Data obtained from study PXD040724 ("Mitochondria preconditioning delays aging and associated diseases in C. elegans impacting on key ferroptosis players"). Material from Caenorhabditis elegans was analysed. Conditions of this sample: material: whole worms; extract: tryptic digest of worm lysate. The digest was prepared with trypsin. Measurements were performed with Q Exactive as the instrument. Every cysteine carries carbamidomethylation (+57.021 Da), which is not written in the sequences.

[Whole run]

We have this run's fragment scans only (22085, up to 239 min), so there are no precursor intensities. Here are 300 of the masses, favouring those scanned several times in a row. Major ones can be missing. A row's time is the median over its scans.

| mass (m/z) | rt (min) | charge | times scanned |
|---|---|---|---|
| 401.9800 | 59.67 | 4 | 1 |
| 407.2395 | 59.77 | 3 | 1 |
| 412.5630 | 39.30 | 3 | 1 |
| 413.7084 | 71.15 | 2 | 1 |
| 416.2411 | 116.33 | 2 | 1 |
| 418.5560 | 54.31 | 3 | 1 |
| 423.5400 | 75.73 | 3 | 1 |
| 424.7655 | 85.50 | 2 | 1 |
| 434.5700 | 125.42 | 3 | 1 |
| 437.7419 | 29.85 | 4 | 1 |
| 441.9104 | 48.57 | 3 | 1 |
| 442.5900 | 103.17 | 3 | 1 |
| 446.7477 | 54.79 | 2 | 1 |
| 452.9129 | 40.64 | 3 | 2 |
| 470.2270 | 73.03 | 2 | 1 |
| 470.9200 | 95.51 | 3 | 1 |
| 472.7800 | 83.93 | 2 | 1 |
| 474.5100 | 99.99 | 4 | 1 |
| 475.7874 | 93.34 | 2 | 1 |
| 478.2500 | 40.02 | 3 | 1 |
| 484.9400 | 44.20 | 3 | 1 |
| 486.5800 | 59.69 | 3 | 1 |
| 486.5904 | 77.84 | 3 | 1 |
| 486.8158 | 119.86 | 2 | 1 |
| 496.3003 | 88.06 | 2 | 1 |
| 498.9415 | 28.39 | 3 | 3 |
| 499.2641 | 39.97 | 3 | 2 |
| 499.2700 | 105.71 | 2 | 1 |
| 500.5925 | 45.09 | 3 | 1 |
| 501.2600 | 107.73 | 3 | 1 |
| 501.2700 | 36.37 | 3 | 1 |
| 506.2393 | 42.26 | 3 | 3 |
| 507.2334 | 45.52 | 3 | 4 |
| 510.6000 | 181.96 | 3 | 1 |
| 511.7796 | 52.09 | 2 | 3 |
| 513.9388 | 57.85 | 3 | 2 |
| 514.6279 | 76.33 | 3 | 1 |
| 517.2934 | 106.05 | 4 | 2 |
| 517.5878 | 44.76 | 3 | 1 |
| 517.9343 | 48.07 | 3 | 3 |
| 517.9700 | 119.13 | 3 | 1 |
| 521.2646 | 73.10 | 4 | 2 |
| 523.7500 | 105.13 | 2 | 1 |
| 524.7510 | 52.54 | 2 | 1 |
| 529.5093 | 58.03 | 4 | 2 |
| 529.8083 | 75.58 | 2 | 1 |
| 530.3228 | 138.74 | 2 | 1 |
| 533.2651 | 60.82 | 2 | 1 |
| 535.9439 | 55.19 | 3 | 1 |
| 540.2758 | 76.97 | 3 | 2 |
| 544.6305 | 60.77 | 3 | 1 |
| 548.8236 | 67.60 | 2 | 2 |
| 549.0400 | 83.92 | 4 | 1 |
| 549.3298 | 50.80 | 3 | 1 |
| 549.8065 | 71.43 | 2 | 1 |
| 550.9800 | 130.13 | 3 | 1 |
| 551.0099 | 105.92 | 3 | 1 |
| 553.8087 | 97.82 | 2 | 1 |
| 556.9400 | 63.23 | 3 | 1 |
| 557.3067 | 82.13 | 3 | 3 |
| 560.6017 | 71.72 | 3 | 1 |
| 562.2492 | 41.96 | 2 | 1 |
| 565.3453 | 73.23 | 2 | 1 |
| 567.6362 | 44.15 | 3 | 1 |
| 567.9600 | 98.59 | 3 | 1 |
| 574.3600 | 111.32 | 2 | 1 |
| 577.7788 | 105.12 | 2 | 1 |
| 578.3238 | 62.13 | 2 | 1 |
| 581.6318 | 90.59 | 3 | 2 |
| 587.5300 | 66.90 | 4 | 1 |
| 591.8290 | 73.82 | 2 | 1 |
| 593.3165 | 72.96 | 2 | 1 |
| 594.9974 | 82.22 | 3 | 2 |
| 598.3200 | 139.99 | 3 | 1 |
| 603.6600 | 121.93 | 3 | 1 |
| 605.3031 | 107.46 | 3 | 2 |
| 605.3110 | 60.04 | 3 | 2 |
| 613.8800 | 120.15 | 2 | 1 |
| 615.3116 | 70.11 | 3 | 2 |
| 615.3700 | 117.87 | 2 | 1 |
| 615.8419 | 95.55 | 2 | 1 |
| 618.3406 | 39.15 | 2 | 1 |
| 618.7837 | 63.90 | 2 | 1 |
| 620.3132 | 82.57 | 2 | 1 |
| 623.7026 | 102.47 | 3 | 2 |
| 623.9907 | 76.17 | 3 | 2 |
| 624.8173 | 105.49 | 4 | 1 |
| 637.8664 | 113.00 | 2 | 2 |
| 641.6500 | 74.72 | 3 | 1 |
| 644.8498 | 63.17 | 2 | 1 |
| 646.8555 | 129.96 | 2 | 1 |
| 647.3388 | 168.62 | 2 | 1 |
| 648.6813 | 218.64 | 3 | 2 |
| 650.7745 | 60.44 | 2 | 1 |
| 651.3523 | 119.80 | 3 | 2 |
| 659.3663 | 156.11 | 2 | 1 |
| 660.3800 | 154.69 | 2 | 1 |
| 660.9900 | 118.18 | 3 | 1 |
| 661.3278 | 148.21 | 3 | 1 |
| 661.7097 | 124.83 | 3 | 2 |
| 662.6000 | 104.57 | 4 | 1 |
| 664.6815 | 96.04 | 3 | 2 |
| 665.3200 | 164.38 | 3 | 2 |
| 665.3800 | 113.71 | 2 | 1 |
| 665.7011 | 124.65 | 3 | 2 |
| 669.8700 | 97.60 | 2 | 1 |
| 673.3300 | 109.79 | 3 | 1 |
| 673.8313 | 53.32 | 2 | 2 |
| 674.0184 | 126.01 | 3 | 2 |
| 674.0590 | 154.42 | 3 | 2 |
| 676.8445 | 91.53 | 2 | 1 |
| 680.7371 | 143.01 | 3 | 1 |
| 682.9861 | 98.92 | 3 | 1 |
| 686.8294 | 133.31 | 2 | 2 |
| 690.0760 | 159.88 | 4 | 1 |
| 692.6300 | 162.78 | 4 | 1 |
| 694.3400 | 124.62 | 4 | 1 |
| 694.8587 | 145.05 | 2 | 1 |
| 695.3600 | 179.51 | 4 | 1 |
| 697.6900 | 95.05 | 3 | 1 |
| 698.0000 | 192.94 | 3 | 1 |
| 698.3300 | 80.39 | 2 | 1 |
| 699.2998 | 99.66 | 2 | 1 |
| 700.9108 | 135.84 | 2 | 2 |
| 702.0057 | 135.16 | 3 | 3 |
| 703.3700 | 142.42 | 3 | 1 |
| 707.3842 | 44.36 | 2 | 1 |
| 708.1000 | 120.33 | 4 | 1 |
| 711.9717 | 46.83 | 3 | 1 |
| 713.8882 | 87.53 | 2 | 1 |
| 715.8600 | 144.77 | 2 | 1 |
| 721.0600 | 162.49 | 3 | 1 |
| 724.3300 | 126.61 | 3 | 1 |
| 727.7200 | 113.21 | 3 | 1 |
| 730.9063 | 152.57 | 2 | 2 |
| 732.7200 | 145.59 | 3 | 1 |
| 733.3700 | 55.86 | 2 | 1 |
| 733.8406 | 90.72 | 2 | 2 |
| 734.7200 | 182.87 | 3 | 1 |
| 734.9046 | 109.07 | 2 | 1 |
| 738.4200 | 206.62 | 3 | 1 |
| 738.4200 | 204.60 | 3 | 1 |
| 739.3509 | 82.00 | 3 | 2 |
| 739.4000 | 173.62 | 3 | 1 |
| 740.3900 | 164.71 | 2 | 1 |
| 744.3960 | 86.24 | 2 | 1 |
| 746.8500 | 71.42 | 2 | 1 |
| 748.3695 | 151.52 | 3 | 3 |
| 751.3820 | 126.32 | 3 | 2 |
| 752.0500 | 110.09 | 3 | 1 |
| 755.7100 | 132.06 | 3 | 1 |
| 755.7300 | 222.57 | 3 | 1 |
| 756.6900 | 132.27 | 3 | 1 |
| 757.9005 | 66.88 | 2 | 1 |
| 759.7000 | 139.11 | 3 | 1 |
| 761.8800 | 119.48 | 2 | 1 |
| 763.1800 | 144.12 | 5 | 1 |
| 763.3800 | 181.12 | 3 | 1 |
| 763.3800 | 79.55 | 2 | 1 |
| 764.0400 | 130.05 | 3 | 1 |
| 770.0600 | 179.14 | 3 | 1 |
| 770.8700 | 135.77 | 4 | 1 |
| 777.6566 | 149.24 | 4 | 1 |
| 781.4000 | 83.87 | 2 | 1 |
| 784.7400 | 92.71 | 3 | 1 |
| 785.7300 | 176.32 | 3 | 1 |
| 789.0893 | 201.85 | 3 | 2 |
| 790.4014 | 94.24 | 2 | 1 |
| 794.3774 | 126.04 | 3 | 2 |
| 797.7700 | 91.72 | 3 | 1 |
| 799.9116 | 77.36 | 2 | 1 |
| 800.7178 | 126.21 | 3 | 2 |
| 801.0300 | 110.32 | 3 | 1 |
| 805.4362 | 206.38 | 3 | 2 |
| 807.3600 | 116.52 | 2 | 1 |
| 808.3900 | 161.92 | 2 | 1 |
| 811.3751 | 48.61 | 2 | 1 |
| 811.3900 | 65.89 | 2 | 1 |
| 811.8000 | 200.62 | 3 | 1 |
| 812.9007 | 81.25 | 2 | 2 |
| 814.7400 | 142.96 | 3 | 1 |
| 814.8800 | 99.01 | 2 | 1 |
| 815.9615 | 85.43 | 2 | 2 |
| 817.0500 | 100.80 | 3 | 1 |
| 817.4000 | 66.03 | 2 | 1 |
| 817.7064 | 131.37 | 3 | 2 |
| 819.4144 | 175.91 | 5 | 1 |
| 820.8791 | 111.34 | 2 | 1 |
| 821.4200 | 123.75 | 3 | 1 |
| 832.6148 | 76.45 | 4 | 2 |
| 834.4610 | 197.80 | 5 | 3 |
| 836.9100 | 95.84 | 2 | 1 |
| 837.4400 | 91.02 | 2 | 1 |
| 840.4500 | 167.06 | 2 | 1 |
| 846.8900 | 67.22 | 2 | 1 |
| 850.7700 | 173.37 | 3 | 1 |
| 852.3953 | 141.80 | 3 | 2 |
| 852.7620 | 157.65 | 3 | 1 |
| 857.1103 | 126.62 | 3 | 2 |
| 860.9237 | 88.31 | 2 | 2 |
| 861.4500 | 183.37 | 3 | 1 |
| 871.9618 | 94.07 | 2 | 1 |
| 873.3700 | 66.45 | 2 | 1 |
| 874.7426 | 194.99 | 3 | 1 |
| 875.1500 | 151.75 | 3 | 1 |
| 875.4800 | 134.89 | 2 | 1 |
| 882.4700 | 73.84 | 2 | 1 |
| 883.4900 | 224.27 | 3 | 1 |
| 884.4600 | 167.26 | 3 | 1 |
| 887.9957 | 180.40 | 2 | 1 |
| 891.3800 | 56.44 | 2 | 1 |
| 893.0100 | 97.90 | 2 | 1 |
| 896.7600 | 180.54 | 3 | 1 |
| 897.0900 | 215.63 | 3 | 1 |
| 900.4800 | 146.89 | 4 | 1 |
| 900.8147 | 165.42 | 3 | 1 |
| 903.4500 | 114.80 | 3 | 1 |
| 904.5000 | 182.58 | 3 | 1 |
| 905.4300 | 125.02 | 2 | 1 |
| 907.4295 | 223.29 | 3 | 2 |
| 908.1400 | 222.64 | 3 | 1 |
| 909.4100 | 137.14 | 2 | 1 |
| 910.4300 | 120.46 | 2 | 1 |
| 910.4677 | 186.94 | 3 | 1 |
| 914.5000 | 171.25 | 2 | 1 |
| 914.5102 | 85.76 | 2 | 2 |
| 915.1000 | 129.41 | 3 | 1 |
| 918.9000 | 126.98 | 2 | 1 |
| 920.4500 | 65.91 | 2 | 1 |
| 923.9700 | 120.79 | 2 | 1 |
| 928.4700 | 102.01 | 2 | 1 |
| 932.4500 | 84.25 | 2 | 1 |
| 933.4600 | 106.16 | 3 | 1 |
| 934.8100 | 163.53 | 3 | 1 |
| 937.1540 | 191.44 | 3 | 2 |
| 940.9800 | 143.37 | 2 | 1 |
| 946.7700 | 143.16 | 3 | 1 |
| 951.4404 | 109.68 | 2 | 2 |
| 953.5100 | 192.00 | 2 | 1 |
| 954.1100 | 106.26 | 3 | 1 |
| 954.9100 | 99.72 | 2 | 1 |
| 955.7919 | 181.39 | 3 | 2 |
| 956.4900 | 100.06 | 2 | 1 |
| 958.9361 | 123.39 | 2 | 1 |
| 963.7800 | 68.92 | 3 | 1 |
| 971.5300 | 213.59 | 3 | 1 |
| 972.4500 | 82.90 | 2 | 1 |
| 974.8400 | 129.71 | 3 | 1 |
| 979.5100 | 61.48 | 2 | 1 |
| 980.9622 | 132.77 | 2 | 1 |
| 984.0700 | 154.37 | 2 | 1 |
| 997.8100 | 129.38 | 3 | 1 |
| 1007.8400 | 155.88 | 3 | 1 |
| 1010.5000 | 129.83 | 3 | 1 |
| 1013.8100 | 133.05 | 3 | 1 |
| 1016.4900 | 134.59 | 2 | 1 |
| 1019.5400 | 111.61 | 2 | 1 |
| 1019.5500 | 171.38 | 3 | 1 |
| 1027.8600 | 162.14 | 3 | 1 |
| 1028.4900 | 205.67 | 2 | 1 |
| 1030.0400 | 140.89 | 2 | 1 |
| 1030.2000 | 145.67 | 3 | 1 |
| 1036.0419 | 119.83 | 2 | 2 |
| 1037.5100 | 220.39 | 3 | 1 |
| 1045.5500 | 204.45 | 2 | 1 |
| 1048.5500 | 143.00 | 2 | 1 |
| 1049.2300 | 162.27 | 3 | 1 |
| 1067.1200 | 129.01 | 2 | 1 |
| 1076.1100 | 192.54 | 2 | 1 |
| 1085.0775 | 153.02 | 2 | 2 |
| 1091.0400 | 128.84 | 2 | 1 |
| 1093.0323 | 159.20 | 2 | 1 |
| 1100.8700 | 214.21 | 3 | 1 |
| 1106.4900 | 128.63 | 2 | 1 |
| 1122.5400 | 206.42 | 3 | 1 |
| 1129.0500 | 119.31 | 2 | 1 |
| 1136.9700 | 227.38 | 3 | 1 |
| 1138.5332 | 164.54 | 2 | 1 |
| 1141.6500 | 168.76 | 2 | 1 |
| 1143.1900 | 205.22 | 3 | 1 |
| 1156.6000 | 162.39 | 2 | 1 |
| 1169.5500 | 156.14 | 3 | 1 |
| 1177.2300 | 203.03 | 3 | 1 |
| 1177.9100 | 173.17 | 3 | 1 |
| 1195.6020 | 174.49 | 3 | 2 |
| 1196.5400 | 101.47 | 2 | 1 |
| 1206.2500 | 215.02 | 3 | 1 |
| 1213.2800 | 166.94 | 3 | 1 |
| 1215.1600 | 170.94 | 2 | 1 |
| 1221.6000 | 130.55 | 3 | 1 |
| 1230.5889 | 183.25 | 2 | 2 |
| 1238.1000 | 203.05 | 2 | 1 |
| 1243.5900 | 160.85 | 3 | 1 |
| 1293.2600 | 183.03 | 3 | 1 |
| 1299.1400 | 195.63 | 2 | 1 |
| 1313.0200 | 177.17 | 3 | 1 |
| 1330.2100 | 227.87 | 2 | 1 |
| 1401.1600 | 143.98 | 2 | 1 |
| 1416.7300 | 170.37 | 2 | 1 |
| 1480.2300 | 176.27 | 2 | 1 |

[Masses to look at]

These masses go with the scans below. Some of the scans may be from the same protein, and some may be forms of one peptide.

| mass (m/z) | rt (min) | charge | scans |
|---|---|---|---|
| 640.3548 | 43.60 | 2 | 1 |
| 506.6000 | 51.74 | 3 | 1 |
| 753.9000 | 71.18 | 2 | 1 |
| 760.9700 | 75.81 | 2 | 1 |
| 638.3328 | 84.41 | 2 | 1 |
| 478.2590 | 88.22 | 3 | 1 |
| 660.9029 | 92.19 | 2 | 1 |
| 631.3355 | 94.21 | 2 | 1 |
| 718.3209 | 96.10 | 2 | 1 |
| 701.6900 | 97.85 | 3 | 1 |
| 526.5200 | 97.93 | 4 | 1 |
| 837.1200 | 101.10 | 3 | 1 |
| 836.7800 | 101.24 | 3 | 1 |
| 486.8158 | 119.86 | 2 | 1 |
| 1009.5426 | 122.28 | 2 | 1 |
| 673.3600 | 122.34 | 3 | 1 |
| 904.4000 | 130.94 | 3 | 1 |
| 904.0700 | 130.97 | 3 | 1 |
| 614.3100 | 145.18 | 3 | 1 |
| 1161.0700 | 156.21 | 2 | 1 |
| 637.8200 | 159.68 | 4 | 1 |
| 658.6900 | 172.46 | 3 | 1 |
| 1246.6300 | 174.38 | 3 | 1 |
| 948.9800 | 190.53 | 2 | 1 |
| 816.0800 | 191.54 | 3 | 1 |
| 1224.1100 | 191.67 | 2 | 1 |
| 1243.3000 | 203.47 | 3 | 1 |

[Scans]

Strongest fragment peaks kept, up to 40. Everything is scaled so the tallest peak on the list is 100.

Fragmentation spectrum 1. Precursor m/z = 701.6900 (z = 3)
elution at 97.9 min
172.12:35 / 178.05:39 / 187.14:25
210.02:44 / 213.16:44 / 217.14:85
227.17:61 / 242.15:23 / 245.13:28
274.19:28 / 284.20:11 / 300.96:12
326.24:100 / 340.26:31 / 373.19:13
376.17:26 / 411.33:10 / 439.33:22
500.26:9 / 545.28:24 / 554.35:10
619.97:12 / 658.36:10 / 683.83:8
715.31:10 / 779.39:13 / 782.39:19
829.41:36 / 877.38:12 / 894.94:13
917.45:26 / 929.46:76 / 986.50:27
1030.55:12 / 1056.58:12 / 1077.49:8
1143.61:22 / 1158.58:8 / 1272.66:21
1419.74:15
Annotation: y2 274.19 | y8 1056.58 | y9 1143.61 | y10 1272.66 | y13(2+) 829.41 | y15(2+) 929.46 | y15(3+) 619.97 | b2 245.13 | a2 217.14
Candidates, best first: {"MLAETHFESPKELWEVR at M+1": "90%"}
Protein: Eukaryotic translation initiation factor 2A (eif-2A, Q19052)

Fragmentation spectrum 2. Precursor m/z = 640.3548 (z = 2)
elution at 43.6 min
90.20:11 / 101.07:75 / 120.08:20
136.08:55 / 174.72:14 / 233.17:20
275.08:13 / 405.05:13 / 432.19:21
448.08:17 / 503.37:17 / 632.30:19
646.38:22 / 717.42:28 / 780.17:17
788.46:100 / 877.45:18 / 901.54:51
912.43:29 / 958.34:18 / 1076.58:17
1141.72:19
Annotation: y5 646.38 | y6 717.42 | y7 788.46 | y8 901.54 | immonium Q 101.07 | immonium Y 136.08
Candidates, best first: {"YSQIAAEITRK": "90%"}
Protein: ATP synthase subunit epsilon, mitochondrial (hpo-18, O16298)

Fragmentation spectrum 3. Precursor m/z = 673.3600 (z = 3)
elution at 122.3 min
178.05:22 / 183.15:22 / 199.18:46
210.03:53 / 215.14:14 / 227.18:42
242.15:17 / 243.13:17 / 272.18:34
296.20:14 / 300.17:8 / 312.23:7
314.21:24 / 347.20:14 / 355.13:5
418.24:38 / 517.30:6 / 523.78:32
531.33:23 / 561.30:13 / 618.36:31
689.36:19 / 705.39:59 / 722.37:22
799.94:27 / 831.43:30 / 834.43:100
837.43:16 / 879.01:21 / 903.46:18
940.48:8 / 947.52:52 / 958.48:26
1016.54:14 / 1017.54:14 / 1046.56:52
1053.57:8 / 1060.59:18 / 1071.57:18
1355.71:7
Annotation: y3 347.20 | y4 418.24 | y5 531.33 | y6 618.36 | y7 705.39 | y8 834.43 | y9 947.52 | y10 1060.59 | b2 227.18 | b9 958.48 | b10 1071.57 | b9-H2O 940.48 | b10-H2O 1053.57 | a2 199.18 | int IE-CO 215.14 | int QL 242.15 | int IE 243.13
Candidates, best first: {"LLATSTDQQLIESSLATAR": "99%"}
Protein: TOG domain-containing protein (gcn-1, B3CJ34)

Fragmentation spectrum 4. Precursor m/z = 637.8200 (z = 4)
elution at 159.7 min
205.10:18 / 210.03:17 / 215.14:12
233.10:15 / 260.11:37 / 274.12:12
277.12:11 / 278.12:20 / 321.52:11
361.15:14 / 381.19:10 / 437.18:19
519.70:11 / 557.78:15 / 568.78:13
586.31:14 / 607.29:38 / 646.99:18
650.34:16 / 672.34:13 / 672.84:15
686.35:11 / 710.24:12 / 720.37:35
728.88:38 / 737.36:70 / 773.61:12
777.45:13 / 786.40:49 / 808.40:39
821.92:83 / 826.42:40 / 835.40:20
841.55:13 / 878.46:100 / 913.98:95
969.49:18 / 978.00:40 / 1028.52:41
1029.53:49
Annotation: y10(2+) 672.34 | y11(2+) 728.88 | y12(2+) 786.40 | y13(2+) 821.92 | y14(2+) 878.46 | y15(2+) 913.98 | y16(2+) 978.00 | y17(2+) 1028.52 | b2 260.11 | b3 361.15 | y11-NH3(2+) 720.37 | y16-NH3(2+) 969.49 | int TM-CO 205.10 | int TM 233.10 | y10(2+) iso1 672.84
Candidates, best first: {"VCTMTQALADIHNFIQQMNRR at M+1": "99%"}
Protein: Serine protease K12H4.7 (C26B9.5, Q18198)

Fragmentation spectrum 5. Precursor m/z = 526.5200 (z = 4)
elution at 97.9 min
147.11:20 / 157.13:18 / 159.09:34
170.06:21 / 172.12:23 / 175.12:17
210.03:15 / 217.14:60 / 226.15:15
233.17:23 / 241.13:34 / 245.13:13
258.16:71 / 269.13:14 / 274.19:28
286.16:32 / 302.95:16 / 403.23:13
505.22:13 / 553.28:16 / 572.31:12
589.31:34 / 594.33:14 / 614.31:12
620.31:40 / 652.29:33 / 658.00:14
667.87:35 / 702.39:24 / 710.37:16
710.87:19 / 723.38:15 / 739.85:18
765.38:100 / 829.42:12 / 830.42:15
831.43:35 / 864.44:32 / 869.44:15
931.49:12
Annotation: y1 175.12 | y2 274.19 | y3 403.23 | y4 589.31 | y5 702.39 | y6 831.43 | y9(2+) 572.31 | y11(2+) 710.37 | y13(2+) 829.42 | y13(3+) 553.28 | b2 245.13 | y4-H2O(2+) 286.16 | a2 217.14 | immonium W 159.09 | y11(2+) iso1 710.87
Candidates, best first: {"MLAETHFESPKELWEVR at M+1": "99%"}
Protein: Eukaryotic translation initiation factor 2A (eif-2A, Q19052)

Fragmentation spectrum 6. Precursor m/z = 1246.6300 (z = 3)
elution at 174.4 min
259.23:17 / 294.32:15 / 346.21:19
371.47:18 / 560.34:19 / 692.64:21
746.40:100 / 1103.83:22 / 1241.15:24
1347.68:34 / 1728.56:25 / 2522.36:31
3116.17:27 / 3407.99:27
Annotation: y3 346.21 | y5 560.34 | y7 746.40 | y13 1347.68
Candidates, best first: {"VTELIYSENVENPTELDASLTACSGALLGETIAQK at M+1": "50%", "VTELIYSENVEN[Deamidated]PTELDASLTACSGALLGETIAQK": "5%", "VTELIYSEN[Deamidated]VENPTELDASLTACSGALLGETIAQK": "5%"}
Protein: TOG domain-containing protein (gcn-1, B3CJ34), if the peptide is right

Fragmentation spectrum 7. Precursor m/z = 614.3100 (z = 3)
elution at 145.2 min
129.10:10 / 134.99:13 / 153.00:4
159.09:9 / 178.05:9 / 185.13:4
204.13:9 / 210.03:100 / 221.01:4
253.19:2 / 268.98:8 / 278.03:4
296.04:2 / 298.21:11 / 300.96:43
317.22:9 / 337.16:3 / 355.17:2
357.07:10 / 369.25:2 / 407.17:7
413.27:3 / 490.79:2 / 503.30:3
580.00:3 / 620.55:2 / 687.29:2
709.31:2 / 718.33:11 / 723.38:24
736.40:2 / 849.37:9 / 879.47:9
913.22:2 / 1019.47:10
Annotation: y2 204.13 | y3 317.22 | y4 503.30 | y6 723.38 | y8 879.47 | b7 718.33 | b8 849.37 | b10 1019.47 | y1-H2O 129.10 | int GYW 407.17 | immonium W 159.09
Candidates, best first: {"GFFSHAAMLGVGYWIGK": "99%"}
Protein: NADH dehydrogenase [ubiquinone] 1 alpha subcomplex subunit 1 (B0205.13, Q336L1)

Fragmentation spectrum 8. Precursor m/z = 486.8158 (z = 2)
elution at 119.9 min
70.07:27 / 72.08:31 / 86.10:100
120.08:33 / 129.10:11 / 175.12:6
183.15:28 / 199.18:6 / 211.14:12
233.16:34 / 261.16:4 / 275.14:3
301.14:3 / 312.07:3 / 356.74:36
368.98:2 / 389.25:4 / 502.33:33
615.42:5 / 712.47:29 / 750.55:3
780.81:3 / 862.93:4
Annotation: y1 175.12 | y3 389.25 | y4 502.33 | y5 615.42 | y6 712.47 | y6(2+) 356.74 | b2 261.16 | a2 233.16 | int PI-CO 183.15 | int PI 211.14 | immonium P 70.07 | immonium L/I 86.10 | immonium F 120.08
Candidates, best first: {"IFPIITIR": "99%"}
Protein: EGF-like domain-containing protein (kola-5, Q9XUF9)

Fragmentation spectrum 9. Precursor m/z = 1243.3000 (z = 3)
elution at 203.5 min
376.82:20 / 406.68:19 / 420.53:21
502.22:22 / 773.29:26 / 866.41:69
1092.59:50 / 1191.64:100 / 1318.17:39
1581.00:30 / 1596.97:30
Annotation: y8 866.41 | y10 1092.59 | y11 1191.64
Candidates, best first: {"GVPIFDTIEGPRNDVFYNAFGNIVLICGFGNIAK": "60%"}
Protein: Eukaryotic translation initiation factor 2A (eif-2A, Q19052), if the peptide is right

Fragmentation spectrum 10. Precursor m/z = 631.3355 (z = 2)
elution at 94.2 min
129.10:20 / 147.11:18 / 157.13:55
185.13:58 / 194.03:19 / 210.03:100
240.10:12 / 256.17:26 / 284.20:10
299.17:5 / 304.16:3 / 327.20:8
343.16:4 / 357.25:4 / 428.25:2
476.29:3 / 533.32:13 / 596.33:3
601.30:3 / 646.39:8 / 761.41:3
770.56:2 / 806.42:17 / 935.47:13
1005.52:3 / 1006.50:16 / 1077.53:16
Annotation: y1 147.11 | y4 476.29 | y5 533.32 | y6 646.39 | y7 806.42 | y8 935.47 | y9 1006.50 | y10 1077.53 | b2 185.13 | b3 256.17 | b4 327.20 | y1-H2O 129.10 | a2 157.13
Candidates, best first: {"ALAAECLGMVVK": "99%"}
Protein: TOG domain-containing protein (gcn-1, B3CJ34)

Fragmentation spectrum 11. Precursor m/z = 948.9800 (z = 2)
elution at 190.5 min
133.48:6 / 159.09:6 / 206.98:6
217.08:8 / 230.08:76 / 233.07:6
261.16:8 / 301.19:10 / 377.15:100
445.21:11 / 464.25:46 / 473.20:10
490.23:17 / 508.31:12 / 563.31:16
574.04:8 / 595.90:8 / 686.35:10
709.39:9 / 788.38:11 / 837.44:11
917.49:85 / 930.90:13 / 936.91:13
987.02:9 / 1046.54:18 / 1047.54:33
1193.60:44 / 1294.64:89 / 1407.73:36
Annotation: y3 301.19 | y4 464.25 | y8 917.49 | y9 1046.54 | y10 1193.60 | y11 1294.64 | y12 1407.73 | b2 230.08 | b3 377.15 | b4 490.23 | b4-NH3 473.20 | b6-H2O 686.35 | int FL 261.16 | immonium W 159.09
Candidates, best first: {"DNFLLTFEPWAVYGPK": "99%"}
Protein: Eukaryotic translation initiation factor 2A (eif-2A, Q19052)

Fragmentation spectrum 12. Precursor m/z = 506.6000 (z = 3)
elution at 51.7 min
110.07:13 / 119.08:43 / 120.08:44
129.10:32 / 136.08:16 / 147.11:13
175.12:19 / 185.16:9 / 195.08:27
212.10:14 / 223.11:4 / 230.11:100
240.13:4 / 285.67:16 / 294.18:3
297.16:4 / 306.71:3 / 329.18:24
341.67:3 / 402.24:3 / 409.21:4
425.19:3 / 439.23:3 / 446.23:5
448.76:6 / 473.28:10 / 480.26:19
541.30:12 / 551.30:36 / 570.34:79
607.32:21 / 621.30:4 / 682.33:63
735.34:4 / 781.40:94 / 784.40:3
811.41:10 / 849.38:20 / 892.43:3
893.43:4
Annotation: y1 175.12 | y4 402.24 | y5 473.28 | y6 570.34 | y6(2+) 285.67 | b6 621.30 | b7 735.34 | b8 849.38 | b8(2+) 425.19 | int PAGA 297.16 | int PLNN 439.23 | immonium H 110.07
Candidates, best first: {"DASHPLNNVPAGAVR": "99%"}
Protein: Eukaryotic translation initiation factor 2A (eif-2A, Q19052)
Further peaks fit a co-eluting peptide: TQVMAASFR (2+, m/z 505.76): b2 230.11 | b3 329.18 | y4 480.26 | y5 551.30 | y6 682.33 | y7 781.40

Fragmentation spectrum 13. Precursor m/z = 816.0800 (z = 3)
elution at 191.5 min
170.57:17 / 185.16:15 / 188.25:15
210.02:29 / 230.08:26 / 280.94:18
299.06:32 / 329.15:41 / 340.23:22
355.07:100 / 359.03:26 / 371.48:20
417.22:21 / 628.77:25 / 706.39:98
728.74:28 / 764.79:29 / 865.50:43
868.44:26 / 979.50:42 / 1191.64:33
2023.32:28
Annotation: y7 706.39 | y9 979.50 | y11 1191.64 | b2 230.08 | b3 329.15
Candidates, best first: {"NDVFYNAFGNIVLICGFGNIAK": "60%"}
Protein: Eukaryotic translation initiation factor 2A (eif-2A, Q19052), if the peptide is right

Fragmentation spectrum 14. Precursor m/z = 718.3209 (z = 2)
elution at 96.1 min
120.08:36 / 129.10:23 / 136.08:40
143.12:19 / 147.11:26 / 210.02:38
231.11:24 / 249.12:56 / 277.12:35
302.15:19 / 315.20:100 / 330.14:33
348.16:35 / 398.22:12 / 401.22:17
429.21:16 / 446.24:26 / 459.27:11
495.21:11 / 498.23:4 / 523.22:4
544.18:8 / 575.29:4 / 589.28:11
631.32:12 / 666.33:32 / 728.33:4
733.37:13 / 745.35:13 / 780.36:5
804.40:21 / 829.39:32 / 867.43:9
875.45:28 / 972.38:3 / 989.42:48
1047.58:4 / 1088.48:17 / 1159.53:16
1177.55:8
Annotation: y1 147.11 | y3 315.20 | y4 446.24 | y6 666.33 | y7 829.39 | y8 989.42 | y8(2+) 495.21 | y9 1088.48 | y10 1159.53 | b2 277.12 | b3 348.16 | y1-H2O 129.10 | b3-H2O 330.14 | b4-H2O 429.21 | a2 249.12 | int CYGY 544.18 | immonium F 120.08 | immonium Y 136.08
Candidates, best first: {"EFAVCYGYMPAK": "99%"}
Protein: Eukaryotic translation initiation factor 2A (eif-2A, Q19052)

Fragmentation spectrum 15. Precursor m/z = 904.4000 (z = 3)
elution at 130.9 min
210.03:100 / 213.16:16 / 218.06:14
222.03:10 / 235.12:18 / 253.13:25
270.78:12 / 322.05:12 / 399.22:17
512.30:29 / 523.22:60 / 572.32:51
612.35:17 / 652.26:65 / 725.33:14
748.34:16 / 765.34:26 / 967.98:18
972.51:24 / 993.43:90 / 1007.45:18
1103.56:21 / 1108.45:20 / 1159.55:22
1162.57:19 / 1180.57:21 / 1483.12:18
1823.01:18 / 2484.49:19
Annotation: y4 523.22 | y5 652.26 | y6 765.34 | y8 993.43 | y9 1108.45 | b2 213.16 | b4 399.22 | b5 512.30
Candidates, best first: {"VLDALLAACETNDESDPMIESCEK at M+1": "70%", "VLDALLAACETN[Deamidated]DESDPMIESCEK": "20%"}
Protein: TOG domain-containing protein (gcn-1, B3CJ34)

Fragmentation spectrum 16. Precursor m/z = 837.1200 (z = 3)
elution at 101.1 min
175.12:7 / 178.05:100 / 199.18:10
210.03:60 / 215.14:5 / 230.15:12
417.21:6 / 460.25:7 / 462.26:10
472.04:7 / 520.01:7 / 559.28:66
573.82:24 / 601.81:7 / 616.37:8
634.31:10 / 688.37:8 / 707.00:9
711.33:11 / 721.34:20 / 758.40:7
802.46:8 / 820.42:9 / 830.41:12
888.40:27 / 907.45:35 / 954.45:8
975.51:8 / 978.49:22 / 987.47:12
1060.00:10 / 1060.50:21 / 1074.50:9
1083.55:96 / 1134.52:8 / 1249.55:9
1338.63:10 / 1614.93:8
Annotation: y1 175.12 | y6 634.31 | y8 820.42 | y9 907.45 | y10 978.49 | y13 1338.63 | y16(2+) 830.41 | y21(2+) 1083.55 | b2 215.14 | y5-H2O 559.28 | int TK 230.15
Candidates, best first: {"LTKPPVNVHALCSLASVSGDSLSR at M+1": "90%"}
Protein: TOG domain-containing protein (gcn-1, B3CJ34)

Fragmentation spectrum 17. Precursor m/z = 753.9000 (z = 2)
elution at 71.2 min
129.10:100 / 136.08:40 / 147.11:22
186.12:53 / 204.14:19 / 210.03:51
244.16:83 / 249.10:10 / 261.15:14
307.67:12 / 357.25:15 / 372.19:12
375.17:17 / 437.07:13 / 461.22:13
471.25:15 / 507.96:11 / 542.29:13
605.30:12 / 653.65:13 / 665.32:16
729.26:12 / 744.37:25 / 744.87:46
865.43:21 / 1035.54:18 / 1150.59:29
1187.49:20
Annotation: y1 147.11 | y2 261.15 | y5 665.32 | y7 865.43 | y9 1035.54 | y10 1150.59 | b5 471.25 | b6 542.29 | y1-H2O 129.10 | y3-NH3 372.19
Candidates, best first: {"GLGKDAVTVFEQNK at M+1": "99%"}
Protein: Eukaryotic translation initiation factor 2A (eif-2A, Q19052)

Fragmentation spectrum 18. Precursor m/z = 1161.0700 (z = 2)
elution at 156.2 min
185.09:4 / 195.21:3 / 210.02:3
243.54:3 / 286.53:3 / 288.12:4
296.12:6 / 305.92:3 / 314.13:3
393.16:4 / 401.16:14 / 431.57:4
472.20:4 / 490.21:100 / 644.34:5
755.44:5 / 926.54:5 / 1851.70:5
Annotation: y4 393.16 | y5 490.21 | b6 644.34 | y3-H2O 288.12 | y5-H2O 472.20 | int PS 185.09 | int PSE-H2O 296.12 | int PSE 314.13 | int PSES 401.16
Candidates, best first: {"VCTLAVTDAGDSDIILSVPSESA at M+1": "60%"}
Protein: Large ribosomal subunit protein eL30 (rpl-30, Q9XWS4), if the peptide is right

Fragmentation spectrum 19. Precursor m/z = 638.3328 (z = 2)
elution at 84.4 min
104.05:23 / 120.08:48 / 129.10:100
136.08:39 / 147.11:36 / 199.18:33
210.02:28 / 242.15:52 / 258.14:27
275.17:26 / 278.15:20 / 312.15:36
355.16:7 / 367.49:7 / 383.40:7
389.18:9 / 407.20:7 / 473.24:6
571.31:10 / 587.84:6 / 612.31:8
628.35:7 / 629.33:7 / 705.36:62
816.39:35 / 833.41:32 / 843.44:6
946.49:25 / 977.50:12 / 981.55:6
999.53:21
Annotation: y1 147.11 | y2 278.15 | y3 407.20 | y6 705.36 | y7 833.41 | y8 946.49 | b5 571.31 | y1-H2O 129.10 | y3-H2O 389.18 | y7-NH3 816.39 | b3-H2O 312.15 | precursor-H2O(2+) 629.33 | int LQ 242.15 | immonium M 104.05
Candidates, best first: {"ESILQGQIEMK": "99%"}
Protein: TOG domain-containing protein (gcn-1, B3CJ34)

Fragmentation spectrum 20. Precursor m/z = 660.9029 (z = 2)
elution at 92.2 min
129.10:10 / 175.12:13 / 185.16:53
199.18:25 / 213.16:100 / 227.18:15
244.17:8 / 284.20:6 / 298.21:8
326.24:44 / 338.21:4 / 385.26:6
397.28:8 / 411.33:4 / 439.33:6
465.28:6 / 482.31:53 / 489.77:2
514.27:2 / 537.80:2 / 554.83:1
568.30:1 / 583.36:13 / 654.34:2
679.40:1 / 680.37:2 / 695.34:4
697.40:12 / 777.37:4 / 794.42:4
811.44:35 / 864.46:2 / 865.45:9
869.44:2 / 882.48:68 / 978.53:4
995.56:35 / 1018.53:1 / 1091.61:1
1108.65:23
Annotation: y1 175.12 | y3 385.26 | y4 482.31 | y5 583.36 | y6 697.40 | y7 811.44 | y8 882.48 | y9 995.56 | y10 1108.65 | y10(2+) 554.83 | b2 213.16 | b3 326.24 | b4 439.33 | y4-NH3 465.28 | y6-NH3 680.37 | y7-NH3 794.42 | y8-H2O 864.46 | y8-NH3 865.45 | y9-NH3(2+) 489.77 | y10-NH3 1091.61 | a2 185.16 | a4 411.33 | int II-CO 199.18 | int II 227.18 | int IIA 298.21 | int VIIA 397.28
Candidates, best first: {"LVIIANNTPPLR": "99%"}
Protein: Large ribosomal subunit protein eL30 (rpl-30, Q9XWS4)

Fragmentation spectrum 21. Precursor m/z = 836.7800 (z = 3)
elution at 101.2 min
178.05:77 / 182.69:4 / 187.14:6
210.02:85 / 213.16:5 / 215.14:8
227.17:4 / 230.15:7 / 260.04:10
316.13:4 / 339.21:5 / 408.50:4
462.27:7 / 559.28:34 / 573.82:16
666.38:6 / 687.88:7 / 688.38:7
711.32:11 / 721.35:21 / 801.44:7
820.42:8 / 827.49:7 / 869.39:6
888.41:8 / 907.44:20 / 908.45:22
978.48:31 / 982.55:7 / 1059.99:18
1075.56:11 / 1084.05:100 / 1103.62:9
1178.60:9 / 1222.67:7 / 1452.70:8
Annotation: y4 462.27 | y7 721.35 | y8 820.42 | y9 907.44 | y10 978.48 | y12 1178.60 | b2 215.14 | b15(2+) 801.44 | y5-H2O 559.28 | a2 187.14 | y9 iso1 908.45
Candidates, best first: {"LTKPPVNVHALCSLASVSGDSLSR": "90%"}
Protein: TOG domain-containing protein (gcn-1, B3CJ34)

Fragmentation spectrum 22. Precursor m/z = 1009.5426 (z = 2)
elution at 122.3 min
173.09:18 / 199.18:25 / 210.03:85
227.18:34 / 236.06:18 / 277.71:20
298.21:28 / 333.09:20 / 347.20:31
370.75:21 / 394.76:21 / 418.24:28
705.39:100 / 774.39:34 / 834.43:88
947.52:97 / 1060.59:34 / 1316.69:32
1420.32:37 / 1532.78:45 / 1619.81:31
Same neutral mass as scan 3, at another charge and at about the same time. Shared peaks include that scan's b2, y3, y4, y7, y8, y9 and y10.
Annotation: y3 347.20 | y4 418.24 | y7 705.39 | y8 834.43 | y9 947.52 | y10 1060.59 | y12 1316.69 | y14 1532.78 | y15 1619.81 | b2 227.18 | b3 298.21 | a2 199.18 | int AT 173.09
Candidates, best first: {"LLATSTDQQLIESSLATAR": "99%"}
Protein: TOG domain-containing protein (gcn-1, B3CJ34)

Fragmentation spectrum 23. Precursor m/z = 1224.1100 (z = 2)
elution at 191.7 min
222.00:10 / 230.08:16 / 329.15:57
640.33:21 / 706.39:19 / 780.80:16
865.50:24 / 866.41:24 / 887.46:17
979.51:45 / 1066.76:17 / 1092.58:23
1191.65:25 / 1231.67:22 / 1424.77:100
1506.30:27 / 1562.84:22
Annotation: y7 706.39 | y8 866.41 | y9 979.51 | y10 1092.58 | y11 1191.65 | b2 230.08 | b3 329.15
Candidates, best first: {"NDVFYNAFGNIVLICGFGNIAK at M+1": "40%", "NDVFYN[Deamidated]AFGNIVLICGFGNIAK": "30%", "NDVFYNAFGN[Deamidated]IVLICGFGNIAK": "20%"}
Protein: Eukaryotic translation initiation factor 2A (eif-2A, Q19052)

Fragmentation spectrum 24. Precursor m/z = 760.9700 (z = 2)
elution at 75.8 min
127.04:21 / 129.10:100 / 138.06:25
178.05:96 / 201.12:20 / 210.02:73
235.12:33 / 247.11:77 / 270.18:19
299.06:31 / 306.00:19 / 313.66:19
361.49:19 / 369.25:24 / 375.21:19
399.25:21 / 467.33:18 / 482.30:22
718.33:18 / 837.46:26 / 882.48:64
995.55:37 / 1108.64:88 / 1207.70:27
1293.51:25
Annotation: y4 482.30 | y8 882.48 | y9 995.55 | y10 1108.64 | y11 1207.70
Candidates, best first: {"AKLVIIANNTPPLR at M+1": "80%", "KALVIIANNTPPLR at M+1": "5%"}
Protein: Large ribosomal subunit protein eL30 (rpl-30, Q9XWS4), if the peptide is right

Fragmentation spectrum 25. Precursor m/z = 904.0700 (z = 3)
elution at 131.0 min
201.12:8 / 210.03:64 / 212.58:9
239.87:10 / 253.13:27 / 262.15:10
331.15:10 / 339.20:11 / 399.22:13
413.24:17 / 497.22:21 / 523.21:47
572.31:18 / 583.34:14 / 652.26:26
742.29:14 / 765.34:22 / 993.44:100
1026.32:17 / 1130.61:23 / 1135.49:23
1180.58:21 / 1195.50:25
Annotation: y4 523.21 | y5 652.26 | y6 765.34 | y8 993.44 | y8(2+) 497.22 | y10 1195.50 | b4 399.22 | int LDAL 413.24
Candidates, best first: {"VLDALLAACETNDESDPMIESCEK": "90%"}
Protein: TOG domain-containing protein (gcn-1, B3CJ34)

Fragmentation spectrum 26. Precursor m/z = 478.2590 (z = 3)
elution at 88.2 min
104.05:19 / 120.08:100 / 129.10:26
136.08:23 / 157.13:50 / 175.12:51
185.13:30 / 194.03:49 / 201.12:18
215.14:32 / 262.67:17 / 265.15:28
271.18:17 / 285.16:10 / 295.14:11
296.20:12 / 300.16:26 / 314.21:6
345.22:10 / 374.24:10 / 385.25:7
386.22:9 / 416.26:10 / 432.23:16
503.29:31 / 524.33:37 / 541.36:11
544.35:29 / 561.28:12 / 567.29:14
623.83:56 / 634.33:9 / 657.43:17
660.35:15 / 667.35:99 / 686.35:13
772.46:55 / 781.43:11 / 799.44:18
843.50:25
Annotation: y1 175.12 | y3 345.22 | y4 416.26 | y5 503.29 | y6 634.33 | y10(2+) 567.29 | y11(2+) 623.83 | y12(2+) 667.35 | b6 686.35 | immonium M 104.05
Candidates, best first: {"VSIDRDLMSAVAR": "99%"}
Protein: TOG domain-containing protein (gcn-1, B3CJ34)

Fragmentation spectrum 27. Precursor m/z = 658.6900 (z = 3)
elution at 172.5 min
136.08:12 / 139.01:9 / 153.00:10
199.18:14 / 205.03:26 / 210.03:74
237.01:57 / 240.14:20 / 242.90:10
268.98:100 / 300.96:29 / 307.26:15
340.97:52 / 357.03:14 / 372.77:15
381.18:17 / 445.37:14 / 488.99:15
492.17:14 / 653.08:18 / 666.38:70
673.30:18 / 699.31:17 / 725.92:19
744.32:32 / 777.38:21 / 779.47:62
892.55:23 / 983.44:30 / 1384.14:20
Annotation: y6 666.38 | y7 779.47 | y8 892.55 | b7 744.32 | b10 983.44 | int PAA 240.14
Candidates, best first: {"ASQDENVPAAVLLSTFIAK": "90%"}
Protein: TOG domain-containing protein (gcn-1, B3CJ34)

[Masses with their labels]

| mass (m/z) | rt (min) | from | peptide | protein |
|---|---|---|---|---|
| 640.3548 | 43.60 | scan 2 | YSQIAAEITRK | hpo-18 |
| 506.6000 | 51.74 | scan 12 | DASHPLNNVPAGAVR | eif-2A |
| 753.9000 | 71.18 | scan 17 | GLGKDAVTVFEQNK at M+1 | eif-2A |
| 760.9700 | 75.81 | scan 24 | AKLVIIANNTPPLR at M+1 (uncertain) | rpl-30, if the peptide is right |
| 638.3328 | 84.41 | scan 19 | ESILQGQIEMK | gcn-1 |
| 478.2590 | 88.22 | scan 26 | VSIDRDLMSAVAR | gcn-1 |
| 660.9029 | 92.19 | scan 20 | LVIIANNTPPLR | rpl-30 |
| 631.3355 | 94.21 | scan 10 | ALAAECLGMVVK | gcn-1 |
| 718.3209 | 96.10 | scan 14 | EFAVCYGYMPAK | eif-2A |
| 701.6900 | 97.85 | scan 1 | MLAETHFESPKELWEVR at M+1 | eif-2A |
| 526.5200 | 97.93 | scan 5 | MLAETHFESPKELWEVR at M+1 | eif-2A |
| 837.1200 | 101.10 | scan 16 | LTKPPVNVHALCSLASVSGDSLSR at M+1 | gcn-1 |
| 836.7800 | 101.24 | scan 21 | LTKPPVNVHALCSLASVSGDSLSR | gcn-1 |
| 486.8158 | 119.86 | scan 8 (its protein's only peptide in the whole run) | IFPIITIR | kola-5 (rests on one peptide) |
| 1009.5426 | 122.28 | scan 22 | LLATSTDQQLIESSLATAR | gcn-1 |
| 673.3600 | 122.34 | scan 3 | LLATSTDQQLIESSLATAR | gcn-1 |
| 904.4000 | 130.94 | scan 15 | VLDALLAACETNDESDPMIESCEK at M+1 (uncertain) | gcn-1 |
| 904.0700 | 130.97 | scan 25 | VLDALLAACETNDESDPMIESCEK | gcn-1 |
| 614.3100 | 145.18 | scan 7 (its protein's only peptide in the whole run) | GFFSHAAMLGVGYWIGK | NADH dehydrogenase [ubiquinone] 1 alpha subcomplex subunit 1 (Q336L1) (rests on one peptide) |
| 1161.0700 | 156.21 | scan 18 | VCTLAVTDAGDSDIILSVPSESA at M+1 (uncertain) | rpl-30, if the peptide is right |
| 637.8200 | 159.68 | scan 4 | VCTMTQALADIHNFIQQMNRR at M+1 | C26B9.5 |
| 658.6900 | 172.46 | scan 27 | ASQDENVPAAVLLSTFIAK | gcn-1 |
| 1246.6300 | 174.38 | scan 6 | VTELIYSENVENPTELDASLTACSGALLGETIAQK at M+1 (only a guess) | gcn-1, if the peptide is right |
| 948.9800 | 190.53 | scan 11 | DNFLLTFEPWAVYGPK | eif-2A |
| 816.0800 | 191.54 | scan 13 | NDVFYNAFGNIVLICGFGNIAK (uncertain) | eif-2A, if the peptide is right |
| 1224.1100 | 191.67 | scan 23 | NDVFYNAFGNIVLICGFGNIAK at M+1 (uncertain) | eif-2A |
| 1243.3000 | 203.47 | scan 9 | GVPIFDTIEGPRNDVFYNAFGNIVLICGFGNIAK (uncertain) | eif-2A, if the peptide is right |

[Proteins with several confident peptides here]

- Scans 1, 5, 11, 12, 14, 17 and 23: 6 peptides of Eukaryotic translation initiation factor 2A (eif-2A, Q19052). These scans cover residues 20-33, 88-103, 290-301, 321-342, 400-416 and 447-461 of its 570 residues. Scans 9 and 13 may belong here too.
- Scans 3, 10, 15, 16, 19, 21, 22, 25, 26 and 27: 7 peptides of TOG domain-containing protein (gcn-1, B3CJ34). These scans cover residues 2055-2078, 2083-2106, 2128-2146, 2234-2256, 2356-2374 and 2509-2521 of its 2634 residues. Scan 6 may belong here too.